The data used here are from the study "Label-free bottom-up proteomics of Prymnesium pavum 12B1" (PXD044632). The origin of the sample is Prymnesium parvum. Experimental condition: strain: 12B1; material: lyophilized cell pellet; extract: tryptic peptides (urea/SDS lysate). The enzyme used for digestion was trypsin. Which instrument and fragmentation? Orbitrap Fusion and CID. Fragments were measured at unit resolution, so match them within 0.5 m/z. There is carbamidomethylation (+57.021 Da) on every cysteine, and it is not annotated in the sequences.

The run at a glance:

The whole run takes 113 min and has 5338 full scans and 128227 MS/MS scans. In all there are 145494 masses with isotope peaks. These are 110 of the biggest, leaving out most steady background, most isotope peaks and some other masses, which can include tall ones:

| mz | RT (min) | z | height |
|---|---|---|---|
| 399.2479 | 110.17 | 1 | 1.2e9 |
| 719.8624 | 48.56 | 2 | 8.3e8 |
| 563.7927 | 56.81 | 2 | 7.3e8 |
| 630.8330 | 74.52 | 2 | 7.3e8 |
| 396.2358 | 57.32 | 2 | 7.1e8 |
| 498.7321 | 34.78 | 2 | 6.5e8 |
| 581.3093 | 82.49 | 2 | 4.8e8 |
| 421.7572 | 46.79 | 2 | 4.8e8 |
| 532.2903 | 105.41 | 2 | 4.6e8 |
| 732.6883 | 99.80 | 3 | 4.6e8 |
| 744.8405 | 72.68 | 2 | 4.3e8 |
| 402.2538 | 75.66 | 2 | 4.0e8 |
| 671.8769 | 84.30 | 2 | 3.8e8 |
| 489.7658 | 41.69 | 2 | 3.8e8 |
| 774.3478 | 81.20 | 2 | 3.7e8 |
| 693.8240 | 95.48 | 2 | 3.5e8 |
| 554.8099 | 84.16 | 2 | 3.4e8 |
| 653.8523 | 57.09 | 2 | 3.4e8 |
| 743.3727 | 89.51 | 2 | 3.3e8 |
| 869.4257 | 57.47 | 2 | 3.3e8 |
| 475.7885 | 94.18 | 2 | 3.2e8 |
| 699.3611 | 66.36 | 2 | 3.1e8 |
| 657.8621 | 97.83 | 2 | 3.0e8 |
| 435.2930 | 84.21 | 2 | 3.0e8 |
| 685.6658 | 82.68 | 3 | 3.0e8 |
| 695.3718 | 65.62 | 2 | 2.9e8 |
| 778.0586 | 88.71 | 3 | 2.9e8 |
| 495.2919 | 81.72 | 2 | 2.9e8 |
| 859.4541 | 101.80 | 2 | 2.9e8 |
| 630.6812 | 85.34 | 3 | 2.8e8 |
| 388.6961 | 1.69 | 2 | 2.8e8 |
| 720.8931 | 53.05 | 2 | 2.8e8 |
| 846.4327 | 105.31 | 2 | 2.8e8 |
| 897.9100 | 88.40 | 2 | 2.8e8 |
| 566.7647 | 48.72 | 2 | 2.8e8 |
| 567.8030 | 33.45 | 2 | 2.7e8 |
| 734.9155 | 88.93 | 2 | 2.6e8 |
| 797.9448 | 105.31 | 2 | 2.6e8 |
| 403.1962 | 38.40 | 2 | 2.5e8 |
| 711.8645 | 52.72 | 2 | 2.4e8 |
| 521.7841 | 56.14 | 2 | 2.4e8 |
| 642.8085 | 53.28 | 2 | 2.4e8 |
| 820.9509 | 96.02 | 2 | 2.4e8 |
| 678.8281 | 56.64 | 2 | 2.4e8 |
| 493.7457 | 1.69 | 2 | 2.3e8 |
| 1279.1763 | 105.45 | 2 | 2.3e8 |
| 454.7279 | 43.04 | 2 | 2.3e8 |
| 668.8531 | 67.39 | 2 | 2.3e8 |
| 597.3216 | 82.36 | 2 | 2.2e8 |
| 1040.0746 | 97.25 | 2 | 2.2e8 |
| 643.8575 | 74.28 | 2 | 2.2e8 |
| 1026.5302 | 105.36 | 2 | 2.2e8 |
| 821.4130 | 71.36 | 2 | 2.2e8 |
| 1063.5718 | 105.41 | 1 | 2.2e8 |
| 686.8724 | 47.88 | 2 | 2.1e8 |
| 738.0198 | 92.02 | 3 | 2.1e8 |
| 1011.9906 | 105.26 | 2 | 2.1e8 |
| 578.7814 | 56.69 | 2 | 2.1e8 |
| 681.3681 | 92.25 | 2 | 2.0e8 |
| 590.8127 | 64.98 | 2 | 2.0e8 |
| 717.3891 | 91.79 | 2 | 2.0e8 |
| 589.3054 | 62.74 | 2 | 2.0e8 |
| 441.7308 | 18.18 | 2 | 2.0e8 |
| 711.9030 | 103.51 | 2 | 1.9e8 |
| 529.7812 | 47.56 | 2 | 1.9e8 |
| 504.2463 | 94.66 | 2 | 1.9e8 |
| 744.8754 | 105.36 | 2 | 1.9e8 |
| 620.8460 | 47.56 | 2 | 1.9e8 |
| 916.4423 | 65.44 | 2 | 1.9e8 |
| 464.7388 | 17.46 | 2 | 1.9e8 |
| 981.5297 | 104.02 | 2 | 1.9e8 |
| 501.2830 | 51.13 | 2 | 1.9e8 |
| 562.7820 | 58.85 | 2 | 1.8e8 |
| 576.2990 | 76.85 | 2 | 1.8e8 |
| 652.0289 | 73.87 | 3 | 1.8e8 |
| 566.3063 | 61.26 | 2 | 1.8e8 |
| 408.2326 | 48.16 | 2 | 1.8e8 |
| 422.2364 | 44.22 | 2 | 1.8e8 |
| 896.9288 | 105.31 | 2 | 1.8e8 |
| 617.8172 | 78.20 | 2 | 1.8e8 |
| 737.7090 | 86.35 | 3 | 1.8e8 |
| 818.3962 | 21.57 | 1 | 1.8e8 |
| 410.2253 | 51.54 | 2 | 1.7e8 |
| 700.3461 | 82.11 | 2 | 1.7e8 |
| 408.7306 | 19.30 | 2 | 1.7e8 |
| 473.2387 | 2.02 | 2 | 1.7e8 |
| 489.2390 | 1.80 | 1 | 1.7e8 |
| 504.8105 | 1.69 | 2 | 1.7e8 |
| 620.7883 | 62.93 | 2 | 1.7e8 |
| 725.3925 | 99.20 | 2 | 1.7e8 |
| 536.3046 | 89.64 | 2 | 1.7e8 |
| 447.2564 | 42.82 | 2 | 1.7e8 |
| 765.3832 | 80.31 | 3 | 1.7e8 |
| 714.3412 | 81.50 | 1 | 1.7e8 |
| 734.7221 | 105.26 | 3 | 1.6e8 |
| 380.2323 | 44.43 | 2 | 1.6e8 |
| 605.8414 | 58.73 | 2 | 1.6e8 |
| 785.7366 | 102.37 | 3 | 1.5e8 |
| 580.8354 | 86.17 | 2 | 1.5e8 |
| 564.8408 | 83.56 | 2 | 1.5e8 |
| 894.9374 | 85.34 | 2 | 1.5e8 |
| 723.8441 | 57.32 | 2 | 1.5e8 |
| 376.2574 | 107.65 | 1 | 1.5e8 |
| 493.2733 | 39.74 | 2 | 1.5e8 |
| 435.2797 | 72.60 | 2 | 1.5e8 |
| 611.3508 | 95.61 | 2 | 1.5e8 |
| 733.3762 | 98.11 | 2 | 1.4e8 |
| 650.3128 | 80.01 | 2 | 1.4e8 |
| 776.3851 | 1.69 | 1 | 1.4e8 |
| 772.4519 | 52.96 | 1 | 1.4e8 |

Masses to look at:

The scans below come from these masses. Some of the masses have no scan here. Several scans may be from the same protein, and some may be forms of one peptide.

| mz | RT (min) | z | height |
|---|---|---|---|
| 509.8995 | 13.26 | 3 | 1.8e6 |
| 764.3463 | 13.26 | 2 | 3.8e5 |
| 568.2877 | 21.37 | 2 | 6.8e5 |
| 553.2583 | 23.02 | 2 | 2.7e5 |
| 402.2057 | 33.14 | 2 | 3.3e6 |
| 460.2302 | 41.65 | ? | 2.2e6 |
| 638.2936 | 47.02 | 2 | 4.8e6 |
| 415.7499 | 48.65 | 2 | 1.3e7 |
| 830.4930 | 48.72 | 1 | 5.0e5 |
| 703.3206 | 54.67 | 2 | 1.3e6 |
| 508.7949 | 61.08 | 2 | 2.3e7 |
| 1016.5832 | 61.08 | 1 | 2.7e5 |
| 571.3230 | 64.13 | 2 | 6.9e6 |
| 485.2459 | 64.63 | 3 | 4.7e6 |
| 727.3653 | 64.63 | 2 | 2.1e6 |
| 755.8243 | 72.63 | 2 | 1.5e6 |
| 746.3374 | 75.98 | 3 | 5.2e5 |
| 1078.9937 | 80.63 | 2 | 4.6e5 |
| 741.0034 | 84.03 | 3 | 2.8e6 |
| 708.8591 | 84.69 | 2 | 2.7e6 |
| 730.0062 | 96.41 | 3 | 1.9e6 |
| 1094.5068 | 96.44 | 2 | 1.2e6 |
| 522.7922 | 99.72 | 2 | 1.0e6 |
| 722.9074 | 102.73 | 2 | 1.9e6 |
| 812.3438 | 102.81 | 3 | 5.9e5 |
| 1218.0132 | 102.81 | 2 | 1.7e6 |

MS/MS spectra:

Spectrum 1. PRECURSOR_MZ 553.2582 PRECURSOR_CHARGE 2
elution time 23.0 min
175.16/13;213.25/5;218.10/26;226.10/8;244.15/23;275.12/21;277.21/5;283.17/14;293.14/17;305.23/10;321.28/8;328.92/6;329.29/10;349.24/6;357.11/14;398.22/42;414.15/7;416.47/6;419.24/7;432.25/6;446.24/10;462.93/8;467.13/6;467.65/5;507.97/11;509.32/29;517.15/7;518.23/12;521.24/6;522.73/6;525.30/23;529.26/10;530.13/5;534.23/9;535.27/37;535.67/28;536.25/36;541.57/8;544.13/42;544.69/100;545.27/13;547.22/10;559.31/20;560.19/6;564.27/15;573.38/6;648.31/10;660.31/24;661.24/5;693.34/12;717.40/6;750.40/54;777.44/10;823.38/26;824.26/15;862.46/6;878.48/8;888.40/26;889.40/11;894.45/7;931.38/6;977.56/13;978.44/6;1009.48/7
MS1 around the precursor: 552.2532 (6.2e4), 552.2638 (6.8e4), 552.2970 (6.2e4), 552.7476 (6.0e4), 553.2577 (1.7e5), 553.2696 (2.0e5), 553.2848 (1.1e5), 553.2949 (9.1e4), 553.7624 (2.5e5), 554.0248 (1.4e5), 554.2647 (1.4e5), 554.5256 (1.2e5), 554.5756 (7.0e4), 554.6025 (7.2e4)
Shortlist:
#1 GDAAMVDTTPK (weak)
#2 PGQYTPEDAK (very weak)
From: cyclic pyranopterin monophosphate synthase (AB1Y20_003952, A0AB34J8G8), if the peptide is right
Annotated peaks (first sequence): 226.10 [b3-H2O], 244.15 [b3 or y2], 446.24 [y4 or b5], 544.69 [precursor-H2O 2+], 660.31 [b7 or y6], 931.38 [a10]

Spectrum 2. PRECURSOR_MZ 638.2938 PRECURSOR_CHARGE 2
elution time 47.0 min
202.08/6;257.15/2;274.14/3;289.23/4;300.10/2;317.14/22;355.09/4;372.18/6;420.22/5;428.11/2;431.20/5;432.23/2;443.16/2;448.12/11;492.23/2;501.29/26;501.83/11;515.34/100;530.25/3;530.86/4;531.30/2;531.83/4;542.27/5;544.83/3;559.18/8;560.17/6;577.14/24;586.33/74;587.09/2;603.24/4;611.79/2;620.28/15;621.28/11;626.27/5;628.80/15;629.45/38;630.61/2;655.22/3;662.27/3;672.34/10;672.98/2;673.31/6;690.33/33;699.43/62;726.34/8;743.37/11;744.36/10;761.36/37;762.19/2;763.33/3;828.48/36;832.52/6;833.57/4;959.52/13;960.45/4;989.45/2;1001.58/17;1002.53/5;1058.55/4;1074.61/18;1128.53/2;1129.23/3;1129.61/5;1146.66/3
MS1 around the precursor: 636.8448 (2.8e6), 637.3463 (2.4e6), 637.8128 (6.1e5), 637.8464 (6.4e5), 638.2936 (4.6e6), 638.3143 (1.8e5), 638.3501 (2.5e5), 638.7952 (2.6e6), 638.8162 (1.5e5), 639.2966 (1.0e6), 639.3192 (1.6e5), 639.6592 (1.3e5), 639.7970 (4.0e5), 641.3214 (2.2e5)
Shortlist:
#1 SNDMELAPEAAK (very strong)
From: Pyruvate phosphate dikinase AMP/ATP-binding domain-containing protein (AB1Y20_016563, A0AB34IA73)
Annotated peaks: 202.08 [b2], 300.10 [b3-NH3], 317.14 [b3], 420.22 [a4], 431.20 [b4-NH3], 448.12 [b4], 515.34 [y5], 559.18 [b5-H2O], 577.14 [b5], 586.33 [y6], 629.45 [precursor-H2O 2+], 662.27 [a6], 672.34 [b6-H2O], 690.33 [b6], 699.43 [y7], 743.37 [b7-H2O], 761.36 [b7], 762.19 [b7 13C], 828.48 [y8], 959.52 [y9], 960.45 [y9 13C], 1058.55 [b10], 1074.61 [y10], 1129.61 [b11]

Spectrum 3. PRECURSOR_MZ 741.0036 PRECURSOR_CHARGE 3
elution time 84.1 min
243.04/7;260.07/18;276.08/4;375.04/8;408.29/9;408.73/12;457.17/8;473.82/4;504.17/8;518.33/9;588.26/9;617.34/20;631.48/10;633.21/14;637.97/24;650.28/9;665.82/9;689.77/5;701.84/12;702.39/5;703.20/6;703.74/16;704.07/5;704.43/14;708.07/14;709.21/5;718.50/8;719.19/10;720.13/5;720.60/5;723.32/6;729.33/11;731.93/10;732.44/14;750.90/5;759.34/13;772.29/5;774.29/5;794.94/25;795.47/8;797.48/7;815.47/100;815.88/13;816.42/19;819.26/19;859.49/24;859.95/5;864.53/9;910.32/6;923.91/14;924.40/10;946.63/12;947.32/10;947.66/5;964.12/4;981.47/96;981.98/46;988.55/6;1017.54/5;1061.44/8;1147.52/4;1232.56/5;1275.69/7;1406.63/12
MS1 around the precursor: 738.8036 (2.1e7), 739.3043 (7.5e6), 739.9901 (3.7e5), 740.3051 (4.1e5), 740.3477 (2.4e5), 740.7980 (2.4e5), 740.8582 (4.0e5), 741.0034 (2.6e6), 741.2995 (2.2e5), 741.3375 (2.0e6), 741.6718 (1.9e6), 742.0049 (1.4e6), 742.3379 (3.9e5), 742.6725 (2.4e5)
Shortlist:
#1 VCDEEADKPCAMPSIVLMR (very strong)
From: Cytidyltransferase-like domain-containing protein (AB1Y20_010637, A0AB34IRM1)
Annotated peaks: 260.07 [b2 or y4 2+], 375.04 [b3], 408.29 [y7 2+], 473.82 [y8 2+], 504.17 [b4], 518.33 [y4], 631.48 [y5], 633.21 [b5], 637.97 [y11 2+], 701.84 [y12 2+], 703.74 [b12 2+], 708.07 [y18 3+], 718.50 [y6], 759.34 [y13 2+], 794.94 [y14 2+], 797.48 [y7-H2O], 815.47 [y7], 819.26 [b7], 859.49 [y15 2+], 923.91 [y16 2+], 946.63 [y8], 947.32 [b8], 981.47 [y17 2+], 1017.54 [y9], 1061.44 [y18 2+], 1275.69 [b11], 1406.63 [b12]

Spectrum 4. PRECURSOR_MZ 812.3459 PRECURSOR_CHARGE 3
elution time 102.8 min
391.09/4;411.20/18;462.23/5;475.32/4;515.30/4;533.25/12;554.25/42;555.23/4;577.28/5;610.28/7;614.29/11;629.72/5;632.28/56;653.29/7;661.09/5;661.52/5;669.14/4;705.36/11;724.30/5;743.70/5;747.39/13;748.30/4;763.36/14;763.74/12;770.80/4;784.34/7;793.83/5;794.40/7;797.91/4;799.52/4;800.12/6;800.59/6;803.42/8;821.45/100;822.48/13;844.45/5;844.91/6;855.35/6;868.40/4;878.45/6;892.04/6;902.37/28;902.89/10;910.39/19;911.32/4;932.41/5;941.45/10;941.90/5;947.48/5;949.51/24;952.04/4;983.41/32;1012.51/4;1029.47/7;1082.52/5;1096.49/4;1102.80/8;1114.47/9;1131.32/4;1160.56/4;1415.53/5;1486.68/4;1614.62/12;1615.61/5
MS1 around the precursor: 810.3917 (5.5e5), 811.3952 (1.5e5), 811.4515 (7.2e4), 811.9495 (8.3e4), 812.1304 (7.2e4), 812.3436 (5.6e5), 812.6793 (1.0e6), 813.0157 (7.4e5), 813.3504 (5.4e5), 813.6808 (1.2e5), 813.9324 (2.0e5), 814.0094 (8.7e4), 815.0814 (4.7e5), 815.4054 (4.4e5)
Shortlist:
#1 GDSSDAVDYGFWDAQPAVYEDK (very strong)
From: Pyruvate phosphate dikinase AMP/ATP-binding domain-containing protein (AB1Y20_016563, A0AB34IA73)
Annotated peaks: 391.09 [y3], 411.20 [y7 2+], 462.23 [b5], 475.32 [y8 2+], 515.30 [b6-H2O], 533.25 [b6], 554.25 [y4], 555.23 [y4 13C], 614.29 [b7-H2O], 632.28 [b7], 653.29 [y5], 661.52 [y11 2+], 724.30 [y6], 747.39 [b8], 748.30 [b8 13C], 763.36 [y13 2+], 803.42 [y7-H2O], 821.45 [y7], 822.48 [y7 13C], 844.91 [y14 2+], 892.04 [b17 2+], 902.37 [y15 2+], 910.39 [b9], 911.32 [b9 13C], 941.45 [b18 2+], 949.51 [y8], 952.04 [y16 2+], 1096.49 [b11-H2O], 1114.47 [b11], 1415.53 [b13], 1486.68 [b14], 1614.62 [b15], 1615.61 [b15 13C]

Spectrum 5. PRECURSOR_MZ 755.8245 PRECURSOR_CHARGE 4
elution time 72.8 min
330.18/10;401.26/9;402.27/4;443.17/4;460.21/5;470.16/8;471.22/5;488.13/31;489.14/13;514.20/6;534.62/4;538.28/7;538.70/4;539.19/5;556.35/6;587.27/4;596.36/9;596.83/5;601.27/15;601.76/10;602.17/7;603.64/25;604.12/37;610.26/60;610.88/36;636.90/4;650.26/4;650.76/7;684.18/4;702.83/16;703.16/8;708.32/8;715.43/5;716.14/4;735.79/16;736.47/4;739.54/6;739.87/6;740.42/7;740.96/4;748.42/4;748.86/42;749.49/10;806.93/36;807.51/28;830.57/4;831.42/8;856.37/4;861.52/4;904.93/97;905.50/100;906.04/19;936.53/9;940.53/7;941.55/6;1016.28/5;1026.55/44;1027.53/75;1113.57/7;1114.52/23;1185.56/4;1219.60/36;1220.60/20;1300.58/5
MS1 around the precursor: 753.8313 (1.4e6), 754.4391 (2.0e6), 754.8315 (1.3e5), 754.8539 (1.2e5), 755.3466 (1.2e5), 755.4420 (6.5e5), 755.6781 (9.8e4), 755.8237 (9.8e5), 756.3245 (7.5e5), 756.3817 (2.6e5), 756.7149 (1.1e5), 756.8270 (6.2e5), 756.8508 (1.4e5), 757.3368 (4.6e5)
Shortlist: no peptide assigned

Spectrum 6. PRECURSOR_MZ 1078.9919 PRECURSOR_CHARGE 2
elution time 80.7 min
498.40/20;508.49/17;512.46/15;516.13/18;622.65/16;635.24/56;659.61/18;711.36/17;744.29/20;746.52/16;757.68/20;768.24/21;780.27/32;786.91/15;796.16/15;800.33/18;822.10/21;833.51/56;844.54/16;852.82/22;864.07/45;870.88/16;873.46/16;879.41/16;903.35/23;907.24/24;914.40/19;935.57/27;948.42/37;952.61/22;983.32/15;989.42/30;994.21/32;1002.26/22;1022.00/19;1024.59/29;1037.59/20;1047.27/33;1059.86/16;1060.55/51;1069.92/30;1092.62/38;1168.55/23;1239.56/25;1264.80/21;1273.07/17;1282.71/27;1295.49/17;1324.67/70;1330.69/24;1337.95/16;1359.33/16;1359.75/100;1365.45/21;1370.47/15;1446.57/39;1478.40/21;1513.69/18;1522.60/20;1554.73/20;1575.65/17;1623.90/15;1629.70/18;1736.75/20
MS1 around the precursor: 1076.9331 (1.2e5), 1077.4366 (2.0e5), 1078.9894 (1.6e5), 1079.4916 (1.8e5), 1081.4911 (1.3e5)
Shortlist:
#1 M[Oxidation]TSFVESPENADPTTLM[Oxidation]VR (very strong)
From: Pyruvate phosphate dikinase AMP/ATP-binding domain-containing protein (AB1Y20_016563, A0AB34IA73)
Annotated peaks: 635.24 [y5], 711.36 [b6], 780.27 [b7-H2O], 833.51 [y7], 948.42 [y8], 1024.59 [b9], 1069.92 [precursor-H2O 2+], 1324.67 [b12], 1359.75 [y12], 1446.57 [y13], 1522.60 [b14], 1575.65 [y14], 1623.90 [b15], 1736.75 [b16]

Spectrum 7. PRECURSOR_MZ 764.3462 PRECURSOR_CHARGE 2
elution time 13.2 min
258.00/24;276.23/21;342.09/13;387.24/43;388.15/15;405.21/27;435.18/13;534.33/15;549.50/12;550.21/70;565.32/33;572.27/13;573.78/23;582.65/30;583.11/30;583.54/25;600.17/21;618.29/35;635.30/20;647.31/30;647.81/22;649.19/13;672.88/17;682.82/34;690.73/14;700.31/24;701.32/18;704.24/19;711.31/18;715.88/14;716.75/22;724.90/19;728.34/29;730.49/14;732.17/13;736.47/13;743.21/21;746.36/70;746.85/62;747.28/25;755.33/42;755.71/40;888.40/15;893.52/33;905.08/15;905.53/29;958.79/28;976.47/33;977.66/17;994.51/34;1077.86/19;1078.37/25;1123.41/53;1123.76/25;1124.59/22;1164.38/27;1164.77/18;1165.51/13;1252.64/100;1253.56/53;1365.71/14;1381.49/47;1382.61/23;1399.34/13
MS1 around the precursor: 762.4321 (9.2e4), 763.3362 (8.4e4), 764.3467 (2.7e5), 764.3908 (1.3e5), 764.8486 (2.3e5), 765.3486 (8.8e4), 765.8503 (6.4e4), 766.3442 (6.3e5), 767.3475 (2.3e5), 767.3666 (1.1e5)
Shortlist:
#1 YAESTANRTEEEK (very strong)
From: Pyruvate phosphate dikinase AMP/ATP-binding domain-containing protein (AB1Y20_016563, A0AB34IA73)
Annotated peaks: 276.23 [y2], 387.24 [y3-H2O or y6-H2O 2+], 405.21 [y3], 534.33 [y4 or b5-H2O], 583.11 [y10 2+], 635.30 [y5], 647.31 [y11 2+], 682.82 [y12 2+], 755.33 [precursor-H2O 2+], 888.40 [y7-NH3], 893.52 [b8], 905.53 [y7], 976.47 [y8], 977.66 [y8 13C], 994.51 [b9], 1123.41 [b10], 1164.38 [y10], 1252.64 [b11], 1253.56 [b11 13C], 1381.49 [b12], 1382.61 [b12 13C]

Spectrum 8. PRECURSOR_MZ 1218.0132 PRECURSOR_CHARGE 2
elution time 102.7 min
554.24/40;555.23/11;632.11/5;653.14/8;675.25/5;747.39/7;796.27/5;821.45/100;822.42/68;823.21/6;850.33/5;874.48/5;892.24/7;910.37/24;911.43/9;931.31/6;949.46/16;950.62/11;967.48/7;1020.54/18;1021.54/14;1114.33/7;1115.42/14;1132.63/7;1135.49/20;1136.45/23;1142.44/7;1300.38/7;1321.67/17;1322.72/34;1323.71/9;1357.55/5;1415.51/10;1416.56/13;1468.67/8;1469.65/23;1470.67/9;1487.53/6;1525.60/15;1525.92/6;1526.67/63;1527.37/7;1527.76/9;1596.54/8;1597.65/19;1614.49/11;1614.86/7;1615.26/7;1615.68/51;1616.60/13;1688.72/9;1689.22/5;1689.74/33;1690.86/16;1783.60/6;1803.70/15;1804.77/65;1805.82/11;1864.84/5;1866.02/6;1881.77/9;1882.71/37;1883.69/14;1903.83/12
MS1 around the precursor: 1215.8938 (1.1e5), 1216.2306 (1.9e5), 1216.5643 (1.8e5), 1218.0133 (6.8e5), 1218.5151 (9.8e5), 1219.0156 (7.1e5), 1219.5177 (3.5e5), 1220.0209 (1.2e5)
The same neutral mass as scan 4, at another charge and at about the same time. Shared peaks include scan 4's b8, b9, b11, b13, b15, y4, y7 and y8.
Shortlist:
#1 GDSSDAVDYGFWDAQPAVYEDK (very strong)
From: Pyruvate phosphate dikinase AMP/ATP-binding domain-containing protein (AB1Y20_016563, A0AB34IA73)
Annotated peaks: 554.24 [y4], 555.23 [y4 13C], 632.11 [b7], 747.39 [b8], 821.45 [y7], 822.42 [y7 13C], 892.24 [b9-H2O], 910.37 [b9], 911.43 [b9 13C], 949.46 [y8], 950.62 [y8 13C], 967.48 [b10], 1020.54 [y9], 1021.54 [y9 13C], 1114.33 [b11], 1135.49 [y10], 1300.38 [b12], 1321.67 [y11], 1415.51 [b13], 1468.67 [y12], 1525.60 [y13], 1596.54 [b15-H2O], 1597.65 [b15-NH3], 1614.49 [b15], 1688.72 [y14], 1803.70 [y15], 1864.84 [b18-NH3], 1866.02 [b18-NH3 13C], 1881.77 [b18]

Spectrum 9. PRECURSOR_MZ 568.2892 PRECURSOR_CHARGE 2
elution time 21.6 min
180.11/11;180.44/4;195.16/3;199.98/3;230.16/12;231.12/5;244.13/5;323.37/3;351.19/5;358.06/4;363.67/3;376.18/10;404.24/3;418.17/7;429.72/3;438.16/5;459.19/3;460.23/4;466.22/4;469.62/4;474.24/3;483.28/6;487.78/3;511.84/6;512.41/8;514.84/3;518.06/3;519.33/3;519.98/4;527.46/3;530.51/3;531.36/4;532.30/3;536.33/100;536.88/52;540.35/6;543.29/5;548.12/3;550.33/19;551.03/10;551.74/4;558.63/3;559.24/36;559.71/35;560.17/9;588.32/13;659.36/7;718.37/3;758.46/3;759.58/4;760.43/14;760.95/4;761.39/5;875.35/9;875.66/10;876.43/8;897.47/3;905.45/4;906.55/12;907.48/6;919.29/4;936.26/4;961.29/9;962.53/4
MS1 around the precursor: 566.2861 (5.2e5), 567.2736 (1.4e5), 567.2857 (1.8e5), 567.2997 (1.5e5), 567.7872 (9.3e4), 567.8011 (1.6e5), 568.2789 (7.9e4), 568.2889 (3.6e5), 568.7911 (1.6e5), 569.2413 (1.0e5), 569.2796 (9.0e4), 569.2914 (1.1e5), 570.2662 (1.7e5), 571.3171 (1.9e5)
Shortlist:
#1 LM[Oxidation]DTAGLKDR (very strong)
From: Sugar phosphate transporter domain-containing protein (AB1Y20_012577, A0AB34II93)
Annotated peaks: 358.06 [b3-H2O], 376.18 [b3], 418.17 [y3], 459.19 [b4-H2O], 531.36 [y4], 548.12 [b5], 559.24 [precursor-H2O 2+], 588.32 [y5], 659.36 [y6], 718.37 [b7], 760.43 [y7], 875.66 [y8], 961.29 [b9]

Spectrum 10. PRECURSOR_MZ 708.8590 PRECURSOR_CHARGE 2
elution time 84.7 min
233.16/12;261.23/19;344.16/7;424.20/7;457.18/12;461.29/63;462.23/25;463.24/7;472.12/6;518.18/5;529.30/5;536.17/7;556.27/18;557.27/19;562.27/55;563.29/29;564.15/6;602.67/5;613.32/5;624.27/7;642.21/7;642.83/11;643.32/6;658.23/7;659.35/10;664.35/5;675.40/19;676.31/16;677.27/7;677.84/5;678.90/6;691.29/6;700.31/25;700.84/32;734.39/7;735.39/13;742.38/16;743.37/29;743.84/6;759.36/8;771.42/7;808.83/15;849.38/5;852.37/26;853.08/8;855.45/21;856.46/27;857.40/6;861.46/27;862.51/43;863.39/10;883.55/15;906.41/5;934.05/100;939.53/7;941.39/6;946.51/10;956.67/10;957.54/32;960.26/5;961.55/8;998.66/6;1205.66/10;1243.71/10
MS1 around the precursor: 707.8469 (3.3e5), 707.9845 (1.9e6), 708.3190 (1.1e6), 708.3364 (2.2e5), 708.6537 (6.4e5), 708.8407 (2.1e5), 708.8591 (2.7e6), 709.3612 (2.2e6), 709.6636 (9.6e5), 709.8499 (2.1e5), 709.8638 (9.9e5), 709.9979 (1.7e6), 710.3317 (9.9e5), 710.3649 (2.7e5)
Shortlist:
#1 LVDEVWITPCGK (very strong)
From: Cytidyltransferase-like domain-containing protein (AB1Y20_010637, A0AB34IRM1)
Annotated peaks: 457.18 [b4], 461.29 [y4], 462.23 [y4 13C], 556.27 [b5], 562.27 [y5], 675.40 [y6], 700.84 [precursor-NH3 2+], 742.38 [b6], 855.45 [b7], 861.46 [y7], 939.53 [b8-NH3]

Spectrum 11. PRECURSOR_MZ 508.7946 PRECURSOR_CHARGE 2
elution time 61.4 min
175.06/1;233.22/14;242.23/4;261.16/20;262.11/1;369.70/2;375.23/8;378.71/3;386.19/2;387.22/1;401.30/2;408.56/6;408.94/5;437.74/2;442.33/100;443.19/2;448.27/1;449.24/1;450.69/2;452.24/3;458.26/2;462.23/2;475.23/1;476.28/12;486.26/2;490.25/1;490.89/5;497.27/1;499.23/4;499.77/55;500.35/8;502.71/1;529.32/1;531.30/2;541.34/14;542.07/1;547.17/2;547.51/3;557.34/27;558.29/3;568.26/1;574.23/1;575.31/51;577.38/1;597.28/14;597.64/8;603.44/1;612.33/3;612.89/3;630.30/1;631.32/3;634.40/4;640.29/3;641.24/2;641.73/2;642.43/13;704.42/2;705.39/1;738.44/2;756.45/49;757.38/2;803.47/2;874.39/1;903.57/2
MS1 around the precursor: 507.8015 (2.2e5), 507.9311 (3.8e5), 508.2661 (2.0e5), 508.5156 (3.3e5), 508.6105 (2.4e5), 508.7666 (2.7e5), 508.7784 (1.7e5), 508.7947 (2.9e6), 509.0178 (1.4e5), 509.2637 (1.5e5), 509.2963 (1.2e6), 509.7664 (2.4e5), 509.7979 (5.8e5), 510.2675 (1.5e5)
Shortlist:
#1 IFNTVPAVR (very strong)
From: Sugar phosphate transporter domain-containing protein (AB1Y20_012577, A0AB34II93)
Annotated peaks: 233.22 [a2], 261.16 [b2], 375.23 [b3], 378.71 [y7 2+], 442.33 [y4], 443.19 [y4 13C], 452.24 [y8 2+], 476.28 [b4], 499.77 [precursor-H2O 2+], 541.34 [y5], 557.34 [b5-H2O], 575.31 [b5], 642.43 [y6], 738.44 [y7-H2O], 756.45 [y7], 757.38 [y7 13C]

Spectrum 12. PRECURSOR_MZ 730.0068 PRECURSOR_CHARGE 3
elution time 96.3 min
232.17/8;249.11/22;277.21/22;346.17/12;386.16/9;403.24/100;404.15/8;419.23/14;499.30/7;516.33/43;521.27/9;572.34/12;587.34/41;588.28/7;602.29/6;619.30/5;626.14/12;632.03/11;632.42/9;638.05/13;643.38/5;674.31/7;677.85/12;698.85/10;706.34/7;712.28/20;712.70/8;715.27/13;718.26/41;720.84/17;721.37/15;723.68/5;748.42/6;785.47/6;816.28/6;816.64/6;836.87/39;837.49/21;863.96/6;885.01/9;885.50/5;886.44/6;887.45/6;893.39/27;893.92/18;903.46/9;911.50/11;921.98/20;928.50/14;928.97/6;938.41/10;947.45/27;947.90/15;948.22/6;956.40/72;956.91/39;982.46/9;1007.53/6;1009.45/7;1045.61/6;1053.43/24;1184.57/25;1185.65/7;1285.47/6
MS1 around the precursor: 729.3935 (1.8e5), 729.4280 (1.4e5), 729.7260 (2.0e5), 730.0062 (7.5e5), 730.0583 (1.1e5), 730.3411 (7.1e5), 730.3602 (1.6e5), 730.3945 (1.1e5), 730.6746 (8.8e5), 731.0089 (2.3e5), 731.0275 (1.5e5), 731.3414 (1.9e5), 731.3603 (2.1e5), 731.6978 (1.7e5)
Shortlist:
#1 YLPNMEYAAMTSTQALGNGR (very strong)
From: Pyruvate phosphate dikinase AMP/ATP-binding domain-containing protein (AB1Y20_016563, A0AB34IA73)
Annotated peaks: 232.17 [y2], 249.11 [a2], 277.21 [b2], 346.17 [y3], 386.16 [y4-NH3], 403.24 [y4], 404.15 [y4 13C], 499.30 [y5-NH3], 516.33 [y5], 587.34 [y6], 588.28 [y6 13C], 602.29 [b5-NH3], 619.30 [b5], 643.38 [b11 2+], 677.85 [b12-H2O 2+], 720.84 [y14 2+], 748.42 [b6], 785.47 [y15 2+], 836.87 [b15 2+], 885.50 [y9-H2O], 886.44 [y9-NH3], 893.39 [b7-H2O or b16 2+], 903.46 [y9], 911.50 [b7], 921.98 [b17 2+], 947.45 [y18-H2O 2+], 956.40 [y18 2+], 982.46 [b8], 1007.53 [b19 2+], 1053.43 [b9], 1184.57 [b10], 1185.65 [b10 13C], 1285.47 [b11]

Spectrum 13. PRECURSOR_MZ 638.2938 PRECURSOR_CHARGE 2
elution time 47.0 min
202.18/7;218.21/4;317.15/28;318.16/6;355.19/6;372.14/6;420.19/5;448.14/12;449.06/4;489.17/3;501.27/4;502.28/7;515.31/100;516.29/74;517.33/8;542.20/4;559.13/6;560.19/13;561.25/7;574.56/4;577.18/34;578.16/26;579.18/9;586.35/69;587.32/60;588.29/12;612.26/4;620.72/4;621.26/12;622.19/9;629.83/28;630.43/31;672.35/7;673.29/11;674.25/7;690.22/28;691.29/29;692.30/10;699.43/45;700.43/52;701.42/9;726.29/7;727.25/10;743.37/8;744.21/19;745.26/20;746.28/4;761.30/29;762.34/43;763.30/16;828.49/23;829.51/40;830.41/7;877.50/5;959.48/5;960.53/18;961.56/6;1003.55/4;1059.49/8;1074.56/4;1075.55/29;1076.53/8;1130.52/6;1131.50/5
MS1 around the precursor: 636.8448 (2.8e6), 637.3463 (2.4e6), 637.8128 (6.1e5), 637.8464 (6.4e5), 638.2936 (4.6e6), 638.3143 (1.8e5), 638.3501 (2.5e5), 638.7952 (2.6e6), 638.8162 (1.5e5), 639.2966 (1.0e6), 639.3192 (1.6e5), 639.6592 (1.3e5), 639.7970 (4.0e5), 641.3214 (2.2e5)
Same precursor as scan 2 and at about the same time. The peaks in common include scan 2's b5, b6, b7, y5, y6, y7, y8 and y10.
Shortlist:
#1 SNDMELAPEAAK (very strong)
From: Pyruvate phosphate dikinase AMP/ATP-binding domain-containing protein (AB1Y20_016563, A0AB34IA73)
Annotated peaks: 202.18 [b2], 218.21 [y2], 317.15 [b3], 420.19 [a4], 448.14 [b4], 449.06 [b4 13C], 515.31 [y5], 559.13 [b5-H2O], 560.19 [b5-NH3], 577.18 [b5], 586.35 [y6], 672.35 [b6-H2O], 673.29 [b6-NH3], 690.22 [b6], 699.43 [y7], 743.37 [b7-H2O], 744.21 [b7-NH3], 761.30 [b7], 828.49 [y8], 1074.56 [y10]

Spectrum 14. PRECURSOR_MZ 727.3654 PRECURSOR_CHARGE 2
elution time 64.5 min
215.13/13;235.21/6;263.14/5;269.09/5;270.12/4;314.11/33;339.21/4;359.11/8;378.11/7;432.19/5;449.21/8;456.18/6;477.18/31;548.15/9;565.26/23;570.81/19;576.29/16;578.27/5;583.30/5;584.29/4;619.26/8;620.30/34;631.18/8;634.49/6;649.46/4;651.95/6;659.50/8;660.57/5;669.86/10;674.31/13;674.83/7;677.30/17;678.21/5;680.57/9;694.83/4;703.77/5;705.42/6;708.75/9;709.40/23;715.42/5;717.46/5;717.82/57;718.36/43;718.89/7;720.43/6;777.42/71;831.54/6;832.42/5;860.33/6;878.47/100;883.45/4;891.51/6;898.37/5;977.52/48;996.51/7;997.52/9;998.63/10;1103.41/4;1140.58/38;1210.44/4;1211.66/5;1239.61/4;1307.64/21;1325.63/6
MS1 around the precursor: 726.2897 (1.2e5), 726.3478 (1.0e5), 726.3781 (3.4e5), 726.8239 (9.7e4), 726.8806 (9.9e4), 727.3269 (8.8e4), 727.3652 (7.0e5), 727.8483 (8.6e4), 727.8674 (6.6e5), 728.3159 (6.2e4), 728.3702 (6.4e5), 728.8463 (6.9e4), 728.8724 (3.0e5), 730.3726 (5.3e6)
Shortlist:
#1 DVVYVTPDRFDK (very strong)
From: Pyruvate phosphate dikinase AMP/ATP-binding domain-containing protein (AB1Y20_016563, A0AB34IA73)
Annotated peaks: 215.13 [b2], 314.11 [b3], 449.21 [a4], 477.18 [b4], 565.26 [y4], 570.81 [y9 2+], 576.29 [b5], 620.30 [y10 2+], 649.46 [a6], 669.86 [y11 2+], 677.30 [b6], 678.21 [b6 13C], 718.36 [precursor-H2O 2+], 777.42 [y6], 878.47 [y7], 977.52 [y8], 1140.58 [y9], 1239.61 [y10], 1307.64 [b11]

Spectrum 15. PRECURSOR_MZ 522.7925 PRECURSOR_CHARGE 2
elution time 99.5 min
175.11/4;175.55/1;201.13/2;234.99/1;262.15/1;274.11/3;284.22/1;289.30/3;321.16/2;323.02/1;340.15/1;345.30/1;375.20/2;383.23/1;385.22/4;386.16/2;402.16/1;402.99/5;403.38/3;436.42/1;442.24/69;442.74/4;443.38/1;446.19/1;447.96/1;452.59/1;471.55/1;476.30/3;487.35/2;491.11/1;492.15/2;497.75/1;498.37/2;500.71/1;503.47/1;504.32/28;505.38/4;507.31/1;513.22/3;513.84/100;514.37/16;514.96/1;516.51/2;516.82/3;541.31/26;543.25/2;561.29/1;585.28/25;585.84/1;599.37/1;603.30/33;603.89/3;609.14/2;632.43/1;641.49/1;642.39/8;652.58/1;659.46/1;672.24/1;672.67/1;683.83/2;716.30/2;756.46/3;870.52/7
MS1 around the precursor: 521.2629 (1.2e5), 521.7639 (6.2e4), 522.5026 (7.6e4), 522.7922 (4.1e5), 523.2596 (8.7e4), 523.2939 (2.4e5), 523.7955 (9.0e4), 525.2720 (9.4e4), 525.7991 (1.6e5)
Relative to scan 11, the neutral mass is about 28.00 Da heavier. The peaks in common include that scan's y4, y5, y6 and y7. Shifted by that mass: scan 11's b2 to 289.30, b3 to 403.38, b4 to 504.32, b5 to 603.30.
Shortlist:
#1 [Formyl]-IFNTVPAVR (strong)
From: Sugar phosphate transporter domain-containing protein (AB1Y20_012577, A0AB34II93)
Annotated peaks: 175.11 [y1], 274.11 [y2], 289.30 [b2], 385.22 [b3-H2O], 403.38 [b3], 442.24 [y4], 476.30 [a4], 504.32 [b4], 505.38 [b4 13C], 513.84 [precursor-H2O 2+], 541.31 [y5], 585.28 [b5-H2O], 603.30 [b5], 642.39 [y6], 756.46 [y7], 870.52 [b8]

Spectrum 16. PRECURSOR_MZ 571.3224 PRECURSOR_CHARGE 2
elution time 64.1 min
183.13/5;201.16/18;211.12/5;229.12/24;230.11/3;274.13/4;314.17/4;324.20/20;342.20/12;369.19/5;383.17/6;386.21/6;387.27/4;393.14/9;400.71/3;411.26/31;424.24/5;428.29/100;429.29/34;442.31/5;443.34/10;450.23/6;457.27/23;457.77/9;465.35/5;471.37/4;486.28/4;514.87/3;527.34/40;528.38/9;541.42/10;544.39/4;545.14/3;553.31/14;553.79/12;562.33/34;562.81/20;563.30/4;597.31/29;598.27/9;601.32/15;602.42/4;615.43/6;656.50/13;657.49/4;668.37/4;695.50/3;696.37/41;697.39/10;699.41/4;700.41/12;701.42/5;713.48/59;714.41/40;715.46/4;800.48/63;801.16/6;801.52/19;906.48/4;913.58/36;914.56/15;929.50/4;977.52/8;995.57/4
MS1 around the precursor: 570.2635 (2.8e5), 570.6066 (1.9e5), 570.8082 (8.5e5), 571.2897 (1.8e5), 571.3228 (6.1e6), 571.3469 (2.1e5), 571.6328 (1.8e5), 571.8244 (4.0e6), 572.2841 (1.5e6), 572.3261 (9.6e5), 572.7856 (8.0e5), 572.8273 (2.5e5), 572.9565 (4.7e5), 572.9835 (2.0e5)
Shortlist:
#1 EVLSGEVPLAK (very strong)
From: Pyruvate phosphate dikinase AMP/ATP-binding domain-containing protein (AB1Y20_016563, A0AB34IA73)
Annotated peaks: 201.16 [a2 or y2-NH3], 211.12 [b2-H2O], 229.12 [b2], 324.20 [b3-H2O], 342.20 [b3], 411.26 [b4-H2O], 428.29 [y4], 457.27 [y9 2+], 486.28 [b5], 527.34 [y5], 528.38 [y5 13C], 562.33 [precursor-H2O 2+], 597.31 [b6-H2O], 598.27 [b6-H2O 13C], 615.43 [b6], 656.50 [y6], 657.49 [y6 13C], 695.50 [y7-H2O], 696.37 [b7-H2O], 697.39 [b7-H2O 13C], 713.48 [y7], 800.48 [y8], 906.48 [b9-H2O], 913.58 [y9], 914.56 [y9 13C], 977.52 [b10-H2O]

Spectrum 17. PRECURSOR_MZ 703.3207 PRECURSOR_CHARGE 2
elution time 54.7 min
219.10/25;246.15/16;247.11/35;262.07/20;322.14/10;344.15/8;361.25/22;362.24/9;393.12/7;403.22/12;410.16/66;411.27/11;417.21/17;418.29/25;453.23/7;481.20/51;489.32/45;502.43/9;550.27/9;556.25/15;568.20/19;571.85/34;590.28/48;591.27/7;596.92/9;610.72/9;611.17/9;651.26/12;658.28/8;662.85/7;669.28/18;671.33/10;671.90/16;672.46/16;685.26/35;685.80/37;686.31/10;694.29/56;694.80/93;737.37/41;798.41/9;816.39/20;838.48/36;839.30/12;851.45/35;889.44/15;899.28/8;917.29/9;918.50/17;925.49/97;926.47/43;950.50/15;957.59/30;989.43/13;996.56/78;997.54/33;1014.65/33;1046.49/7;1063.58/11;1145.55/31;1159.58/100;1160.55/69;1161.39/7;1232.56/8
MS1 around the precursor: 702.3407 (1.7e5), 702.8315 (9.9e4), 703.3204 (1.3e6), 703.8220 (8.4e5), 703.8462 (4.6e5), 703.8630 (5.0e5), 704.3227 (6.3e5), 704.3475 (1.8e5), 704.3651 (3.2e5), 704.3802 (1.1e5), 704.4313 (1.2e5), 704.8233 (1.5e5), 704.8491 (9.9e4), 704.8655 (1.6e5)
Shortlist:
#1 M[Oxidation]VYASTFTQDAR (very strong)
From: Pyruvate phosphate dikinase AMP/ATP-binding domain-containing protein (AB1Y20_016563, A0AB34IA73)
Annotated peaks: 219.10 [a2], 246.15 [y2], 247.11 [b2], 344.15 [y3-NH3], 361.25 [y3], 393.12 [b3-NH3], 410.16 [b3], 411.27 [b3 13C], 453.23 [a4], 481.20 [b4], 489.32 [y4], 550.27 [b5-H2O], 568.20 [b5], 590.28 [y5], 591.27 [y5 13C], 651.26 [b6-H2O], 669.28 [b6], 694.29 [precursor-H2O 2+], 737.37 [y6], 798.41 [b7-H2O], 816.39 [b7], 838.48 [y7], 839.30 [y7 13C], 889.44 [a8], 925.49 [y8], 926.47 [y8 13C], 996.56 [y9], 997.54 [y9 13C], 1159.58 [y10]

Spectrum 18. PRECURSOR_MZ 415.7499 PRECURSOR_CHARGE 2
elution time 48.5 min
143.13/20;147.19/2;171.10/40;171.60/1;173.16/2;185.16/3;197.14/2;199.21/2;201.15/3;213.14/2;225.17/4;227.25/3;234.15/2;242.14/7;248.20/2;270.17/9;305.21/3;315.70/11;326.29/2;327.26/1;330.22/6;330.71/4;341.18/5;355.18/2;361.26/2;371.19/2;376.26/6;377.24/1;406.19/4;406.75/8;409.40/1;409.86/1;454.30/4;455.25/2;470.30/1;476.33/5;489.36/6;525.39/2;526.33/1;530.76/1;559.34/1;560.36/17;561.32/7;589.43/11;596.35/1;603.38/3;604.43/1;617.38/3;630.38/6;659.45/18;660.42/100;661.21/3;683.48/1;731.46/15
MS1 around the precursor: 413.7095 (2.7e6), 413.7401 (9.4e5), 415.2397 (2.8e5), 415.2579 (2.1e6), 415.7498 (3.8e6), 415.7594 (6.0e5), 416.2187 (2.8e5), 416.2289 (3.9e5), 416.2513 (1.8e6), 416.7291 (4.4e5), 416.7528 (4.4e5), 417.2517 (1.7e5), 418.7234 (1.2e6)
Shortlist:
#1 VAALDLTK (very strong)
From: Pyruvate phosphate dikinase AMP/ATP-binding domain-containing protein (AB1Y20_016563, A0AB34IA73)
Annotated peaks: 143.13 [a2], 171.10 [b2], 225.17 [b3-NH3], 242.14 [b3], 330.71 [y6 2+], 361.26 [y3], 406.75 [precursor-H2O 2+], 476.33 [y4], 589.43 [y5], 660.42 [y6], 731.46 [y7]

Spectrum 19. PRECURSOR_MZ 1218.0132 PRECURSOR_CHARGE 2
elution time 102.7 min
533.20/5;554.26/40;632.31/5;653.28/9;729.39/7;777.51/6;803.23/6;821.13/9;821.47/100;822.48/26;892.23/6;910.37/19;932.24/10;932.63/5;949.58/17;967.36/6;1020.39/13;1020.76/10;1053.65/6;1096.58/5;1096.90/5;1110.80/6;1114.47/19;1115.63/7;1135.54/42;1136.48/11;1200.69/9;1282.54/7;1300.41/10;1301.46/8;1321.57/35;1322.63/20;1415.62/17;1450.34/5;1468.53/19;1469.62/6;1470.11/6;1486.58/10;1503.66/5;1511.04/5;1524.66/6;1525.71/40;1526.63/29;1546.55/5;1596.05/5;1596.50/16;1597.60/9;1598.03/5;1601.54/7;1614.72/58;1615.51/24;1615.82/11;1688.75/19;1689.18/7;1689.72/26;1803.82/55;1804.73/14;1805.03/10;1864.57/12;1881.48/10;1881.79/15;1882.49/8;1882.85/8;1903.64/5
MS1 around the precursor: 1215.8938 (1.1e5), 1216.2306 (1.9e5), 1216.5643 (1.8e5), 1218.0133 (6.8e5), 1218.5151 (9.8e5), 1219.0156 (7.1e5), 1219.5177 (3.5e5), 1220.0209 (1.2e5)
The same precursor as scan 8 and at about the same time. The peaks in common include scan 8's y7, y8, y9, y10, y11, y13, y14 and y15.
Shortlist:
#1 GDSSDAVDYGFWDAQPAVYEDK (very strong)
From: Pyruvate phosphate dikinase AMP/ATP-binding domain-containing protein (AB1Y20_016563, A0AB34IA73)
Annotated peaks: 533.20 [b6], 554.26 [y4], 632.31 [b7], 653.28 [y5], 729.39 [b8-H2O], 821.47 [y7], 822.48 [y7 13C], 892.23 [b9-H2O], 910.37 [b9], 949.58 [y8], 967.36 [b10], 1020.39 [y9], 1096.58 [b11-H2O], 1114.47 [b11], 1115.63 [b11 13C], 1135.54 [y10], 1136.48 [y10 13C], 1282.54 [b12-H2O], 1300.41 [b12], 1301.46 [b12 13C], 1321.57 [y11], 1322.63 [y11 13C], 1415.62 [b13], 1468.53 [b14-H2O], 1469.62 [b14-H2O 13C], 1486.58 [b14], 1525.71 [y13], 1526.63 [y13 13C], 1614.72 [b15], 1688.75 [y14], 1803.82 [y15], 1804.73 [y15 13C], 1881.79 [b18]

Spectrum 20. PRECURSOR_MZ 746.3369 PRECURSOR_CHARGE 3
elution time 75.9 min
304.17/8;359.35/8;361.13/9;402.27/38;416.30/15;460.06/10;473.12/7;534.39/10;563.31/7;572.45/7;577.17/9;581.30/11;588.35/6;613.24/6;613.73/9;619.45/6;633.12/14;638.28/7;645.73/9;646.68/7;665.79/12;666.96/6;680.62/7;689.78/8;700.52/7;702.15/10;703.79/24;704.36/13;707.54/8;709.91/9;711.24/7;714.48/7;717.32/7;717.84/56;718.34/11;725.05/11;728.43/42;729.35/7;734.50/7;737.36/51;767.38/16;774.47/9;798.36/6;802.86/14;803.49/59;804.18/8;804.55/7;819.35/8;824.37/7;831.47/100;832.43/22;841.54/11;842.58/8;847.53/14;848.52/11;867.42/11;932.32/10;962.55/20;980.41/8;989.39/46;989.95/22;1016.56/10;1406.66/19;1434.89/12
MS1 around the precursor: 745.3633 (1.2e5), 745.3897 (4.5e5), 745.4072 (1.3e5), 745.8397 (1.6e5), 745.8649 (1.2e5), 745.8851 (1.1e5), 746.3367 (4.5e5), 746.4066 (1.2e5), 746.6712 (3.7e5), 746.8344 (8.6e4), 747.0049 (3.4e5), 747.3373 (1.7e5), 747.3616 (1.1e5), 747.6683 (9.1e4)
Against scan 3, this peptide measures about 16.00 Da heavier. Recurring here: that scan's b5, b7, b12 and b12 2+. Shifted by that mass, divided by the ion's charge: that scan's y4 to 534.39, y6 to 734.50, y7 to 831.47, y7 2+ to 416.30, y8 to 962.55.
Shortlist:
#1 VCDEEADKPCAMPSIVLM[Oxidation]R (very strong)
From: Cytidyltransferase-like domain-containing protein (AB1Y20_010637, A0AB34IRM1)
Annotated peaks: 304.17 [y2-H2O], 416.30 [y7 2+], 534.39 [y4], 588.35 [y10-H2O 2+], 633.12 [b5], 638.28 [b11 2+], 645.73 [y11 2+], 703.79 [b12 2+], 704.36 [b6], 709.91 [y12 2+], 717.32 [y6-NH3], 734.50 [y6], 767.38 [y13 2+], 802.86 [y14 2+], 819.35 [b7], 831.47 [y7], 832.43 [y7 13C], 867.42 [y15 2+], 932.32 [y16 2+], 962.55 [y8], 989.39 [y17 2+], 1406.66 [b12]

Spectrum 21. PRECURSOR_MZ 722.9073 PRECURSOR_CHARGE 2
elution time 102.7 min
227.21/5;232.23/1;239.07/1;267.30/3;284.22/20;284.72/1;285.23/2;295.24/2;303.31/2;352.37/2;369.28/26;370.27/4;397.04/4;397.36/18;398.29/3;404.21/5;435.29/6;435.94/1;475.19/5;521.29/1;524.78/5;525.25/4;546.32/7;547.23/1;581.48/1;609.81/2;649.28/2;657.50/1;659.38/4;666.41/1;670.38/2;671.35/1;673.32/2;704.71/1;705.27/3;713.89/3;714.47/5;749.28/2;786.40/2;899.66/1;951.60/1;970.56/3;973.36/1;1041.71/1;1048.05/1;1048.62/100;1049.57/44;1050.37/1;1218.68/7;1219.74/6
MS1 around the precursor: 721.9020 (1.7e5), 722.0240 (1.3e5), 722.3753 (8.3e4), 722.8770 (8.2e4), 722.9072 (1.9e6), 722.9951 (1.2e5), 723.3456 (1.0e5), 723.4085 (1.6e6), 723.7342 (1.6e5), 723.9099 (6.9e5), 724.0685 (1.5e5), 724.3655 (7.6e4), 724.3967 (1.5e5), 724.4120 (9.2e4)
Shortlist:
#1 LLGLPYELAATAGR (very strong)
From: Uncharacterized protein (AB1Y20_022357, A0AB34JIK8)
Annotated peaks: 227.21 [b2], 284.22 [b3], 303.31 [y3], 369.28 [a4], 397.36 [b4], 398.29 [b4 13C], 404.21 [y4], 475.19 [y5], 524.78 [y10 2+], 546.32 [y6], 547.23 [y6 13C], 659.38 [y7], 713.89 [precursor-H2O 2+], 786.40 [b7], 970.56 [b9], 1048.62 [y10], 1049.57 [y10 13C], 1218.68 [y12], 1219.74 [y12 13C]

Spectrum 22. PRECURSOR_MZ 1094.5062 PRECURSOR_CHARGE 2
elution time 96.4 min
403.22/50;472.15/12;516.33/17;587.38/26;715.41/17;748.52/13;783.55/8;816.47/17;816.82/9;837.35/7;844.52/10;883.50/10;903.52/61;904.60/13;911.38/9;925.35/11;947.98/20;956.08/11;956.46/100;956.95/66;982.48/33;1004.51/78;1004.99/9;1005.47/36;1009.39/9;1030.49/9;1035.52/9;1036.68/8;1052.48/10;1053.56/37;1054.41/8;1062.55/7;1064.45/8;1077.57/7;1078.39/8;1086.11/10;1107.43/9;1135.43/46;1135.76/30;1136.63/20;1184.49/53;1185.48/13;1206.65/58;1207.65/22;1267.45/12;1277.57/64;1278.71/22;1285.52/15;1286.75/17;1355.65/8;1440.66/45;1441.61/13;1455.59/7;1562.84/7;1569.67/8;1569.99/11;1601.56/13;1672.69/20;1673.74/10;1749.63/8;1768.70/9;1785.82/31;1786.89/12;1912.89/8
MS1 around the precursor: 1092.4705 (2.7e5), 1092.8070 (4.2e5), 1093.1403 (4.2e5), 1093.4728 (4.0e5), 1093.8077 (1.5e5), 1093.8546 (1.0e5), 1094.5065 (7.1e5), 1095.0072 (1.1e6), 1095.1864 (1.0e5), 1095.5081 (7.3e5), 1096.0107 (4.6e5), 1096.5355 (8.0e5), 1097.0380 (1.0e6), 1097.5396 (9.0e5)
Same neutral mass as scan 12, at another charge and at about the same time. Shared peaks include that scan's b9, b10, b11, y4, y5, y6, y9 and y18 2+.
Shortlist:
#1 YLPNMEYAAMTSTQALGNGR (very strong)
From: Pyruvate phosphate dikinase AMP/ATP-binding domain-containing protein (AB1Y20_016563, A0AB34IA73)
Annotated peaks: 403.22 [y4], 516.33 [y5], 587.38 [y6], 715.41 [y7], 748.52 [b6], 816.47 [y8], 883.50 [a7], 903.52 [y9], 904.60 [y9 13C], 911.38 [b7], 956.46 [y18 2+], 982.48 [b8], 1004.51 [y10], 1035.52 [b9-H2O], 1053.56 [b9], 1054.41 [b9 13C], 1135.43 [y11], 1184.49 [b10], 1185.48 [b10 13C], 1206.65 [y12], 1207.65 [y12 13C], 1277.57 [y13], 1278.71 [y13 13C], 1285.52 [b11], 1355.65 [b12-NH3], 1440.66 [y14], 1441.61 [y14 13C], 1455.59 [b13-H2O], 1569.67 [y15], 1672.69 [b15], 1673.74 [b15 13C], 1785.82 [b16], 1786.89 [b16 13C]

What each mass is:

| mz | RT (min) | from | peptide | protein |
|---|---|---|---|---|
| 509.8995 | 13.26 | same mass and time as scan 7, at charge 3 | YAESTANRTEEEK | Pyruvate phosphate dikinase AMP/ATP-binding domain-containing protein (A0AB34IA73) |
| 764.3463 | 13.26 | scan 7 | YAESTANRTEEEK | Pyruvate phosphate dikinase AMP/ATP-binding domain-containing protein (A0AB34IA73) |
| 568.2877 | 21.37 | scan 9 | LM[Oxidation]DTAGLKDR | Sugar phosphate transporter domain-containing protein (A0AB34II93) |
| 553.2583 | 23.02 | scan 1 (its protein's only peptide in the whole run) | GDAAMVDTTPK (only a guess) | cyclic pyranopterin monophosphate synthase (A0AB34J8G8), if the peptide is right (rests on one peptide) |
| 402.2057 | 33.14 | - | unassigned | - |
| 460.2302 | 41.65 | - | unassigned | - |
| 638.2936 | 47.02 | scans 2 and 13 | SNDMELAPEAAK | Pyruvate phosphate dikinase AMP/ATP-binding domain-containing protein (A0AB34IA73) |
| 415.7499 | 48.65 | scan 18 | VAALDLTK | Pyruvate phosphate dikinase AMP/ATP-binding domain-containing protein (A0AB34IA73) |
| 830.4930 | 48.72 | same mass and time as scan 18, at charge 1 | VAALDLTK | Pyruvate phosphate dikinase AMP/ATP-binding domain-containing protein (A0AB34IA73) |
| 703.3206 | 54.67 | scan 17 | M[Oxidation]VYASTFTQDAR | Pyruvate phosphate dikinase AMP/ATP-binding domain-containing protein (A0AB34IA73) |
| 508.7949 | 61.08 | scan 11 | IFNTVPAVR | Sugar phosphate transporter domain-containing protein (A0AB34II93) |
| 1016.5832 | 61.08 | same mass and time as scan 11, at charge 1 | IFNTVPAVR | Sugar phosphate transporter domain-containing protein (A0AB34II93) |
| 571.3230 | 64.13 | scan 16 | EVLSGEVPLAK | Pyruvate phosphate dikinase AMP/ATP-binding domain-containing protein (A0AB34IA73) |
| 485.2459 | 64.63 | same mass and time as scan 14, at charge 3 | DVVYVTPDRFDK | Pyruvate phosphate dikinase AMP/ATP-binding domain-containing protein (A0AB34IA73) |
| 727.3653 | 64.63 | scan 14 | DVVYVTPDRFDK | Pyruvate phosphate dikinase AMP/ATP-binding domain-containing protein (A0AB34IA73) |
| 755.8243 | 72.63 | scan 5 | unassigned | - |
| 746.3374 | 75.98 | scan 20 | VCDEEADKPCAMPSIVLM[Oxidation]R | Cytidyltransferase-like domain-containing protein (A0AB34IRM1) |
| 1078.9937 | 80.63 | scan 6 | M[Oxidation]TSFVESPENADPTTLM[Oxidation]VR | Pyruvate phosphate dikinase AMP/ATP-binding domain-containing protein (A0AB34IA73) |
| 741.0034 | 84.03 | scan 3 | VCDEEADKPCAMPSIVLMR | Cytidyltransferase-like domain-containing protein (A0AB34IRM1) |
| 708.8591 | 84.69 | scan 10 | LVDEVWITPCGK | Cytidyltransferase-like domain-containing protein (A0AB34IRM1) |
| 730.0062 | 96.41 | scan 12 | YLPNMEYAAMTSTQALGNGR | Pyruvate phosphate dikinase AMP/ATP-binding domain-containing protein (A0AB34IA73) |
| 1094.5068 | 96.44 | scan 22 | YLPNMEYAAMTSTQALGNGR | Pyruvate phosphate dikinase AMP/ATP-binding domain-containing protein (A0AB34IA73) |
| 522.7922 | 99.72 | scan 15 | [Formyl]-IFNTVPAVR | Sugar phosphate transporter domain-containing protein (A0AB34II93) |
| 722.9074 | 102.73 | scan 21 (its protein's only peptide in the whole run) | LLGLPYELAATAGR | Uncharacterized protein (A0AB34JIK8) (rests on one peptide) |
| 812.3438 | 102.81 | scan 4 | GDSSDAVDYGFWDAQPAVYEDK | Pyruvate phosphate dikinase AMP/ATP-binding domain-containing protein (A0AB34IA73) |
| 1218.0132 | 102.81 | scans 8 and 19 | GDSSDAVDYGFWDAQPAVYEDK | Pyruvate phosphate dikinase AMP/ATP-binding domain-containing protein (A0AB34IA73) |

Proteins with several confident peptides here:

- Scans 2, 4, 6, 7, 8, 12, 13, 14, 16, 17, 18, 19 and 22: 9 peptides of Pyruvate phosphate dikinase AMP/ATP-binding domain-containing protein (AB1Y20_016563, A0AB34IA73). These scans cover residues 496-514, 656-667, 669-681, 759-766, 791-802, 843-853, 911-930, 936-947 and 1040-1061 of its 1113 residues.
- Scans 3, 10 and 20: 2 peptides of Cytidyltransferase-like domain-containing protein (AB1Y20_010637, A0AB34IRM1). These scans cover residues 119-130 and 164-182 of its 332 residues.
- Scans 9, 11 and 15: 2 peptides of Sugar phosphate transporter domain-containing protein (AB1Y20_012577, A0AB34II93). These scans cover residues 236-245 and 282-290 of its 364 residues.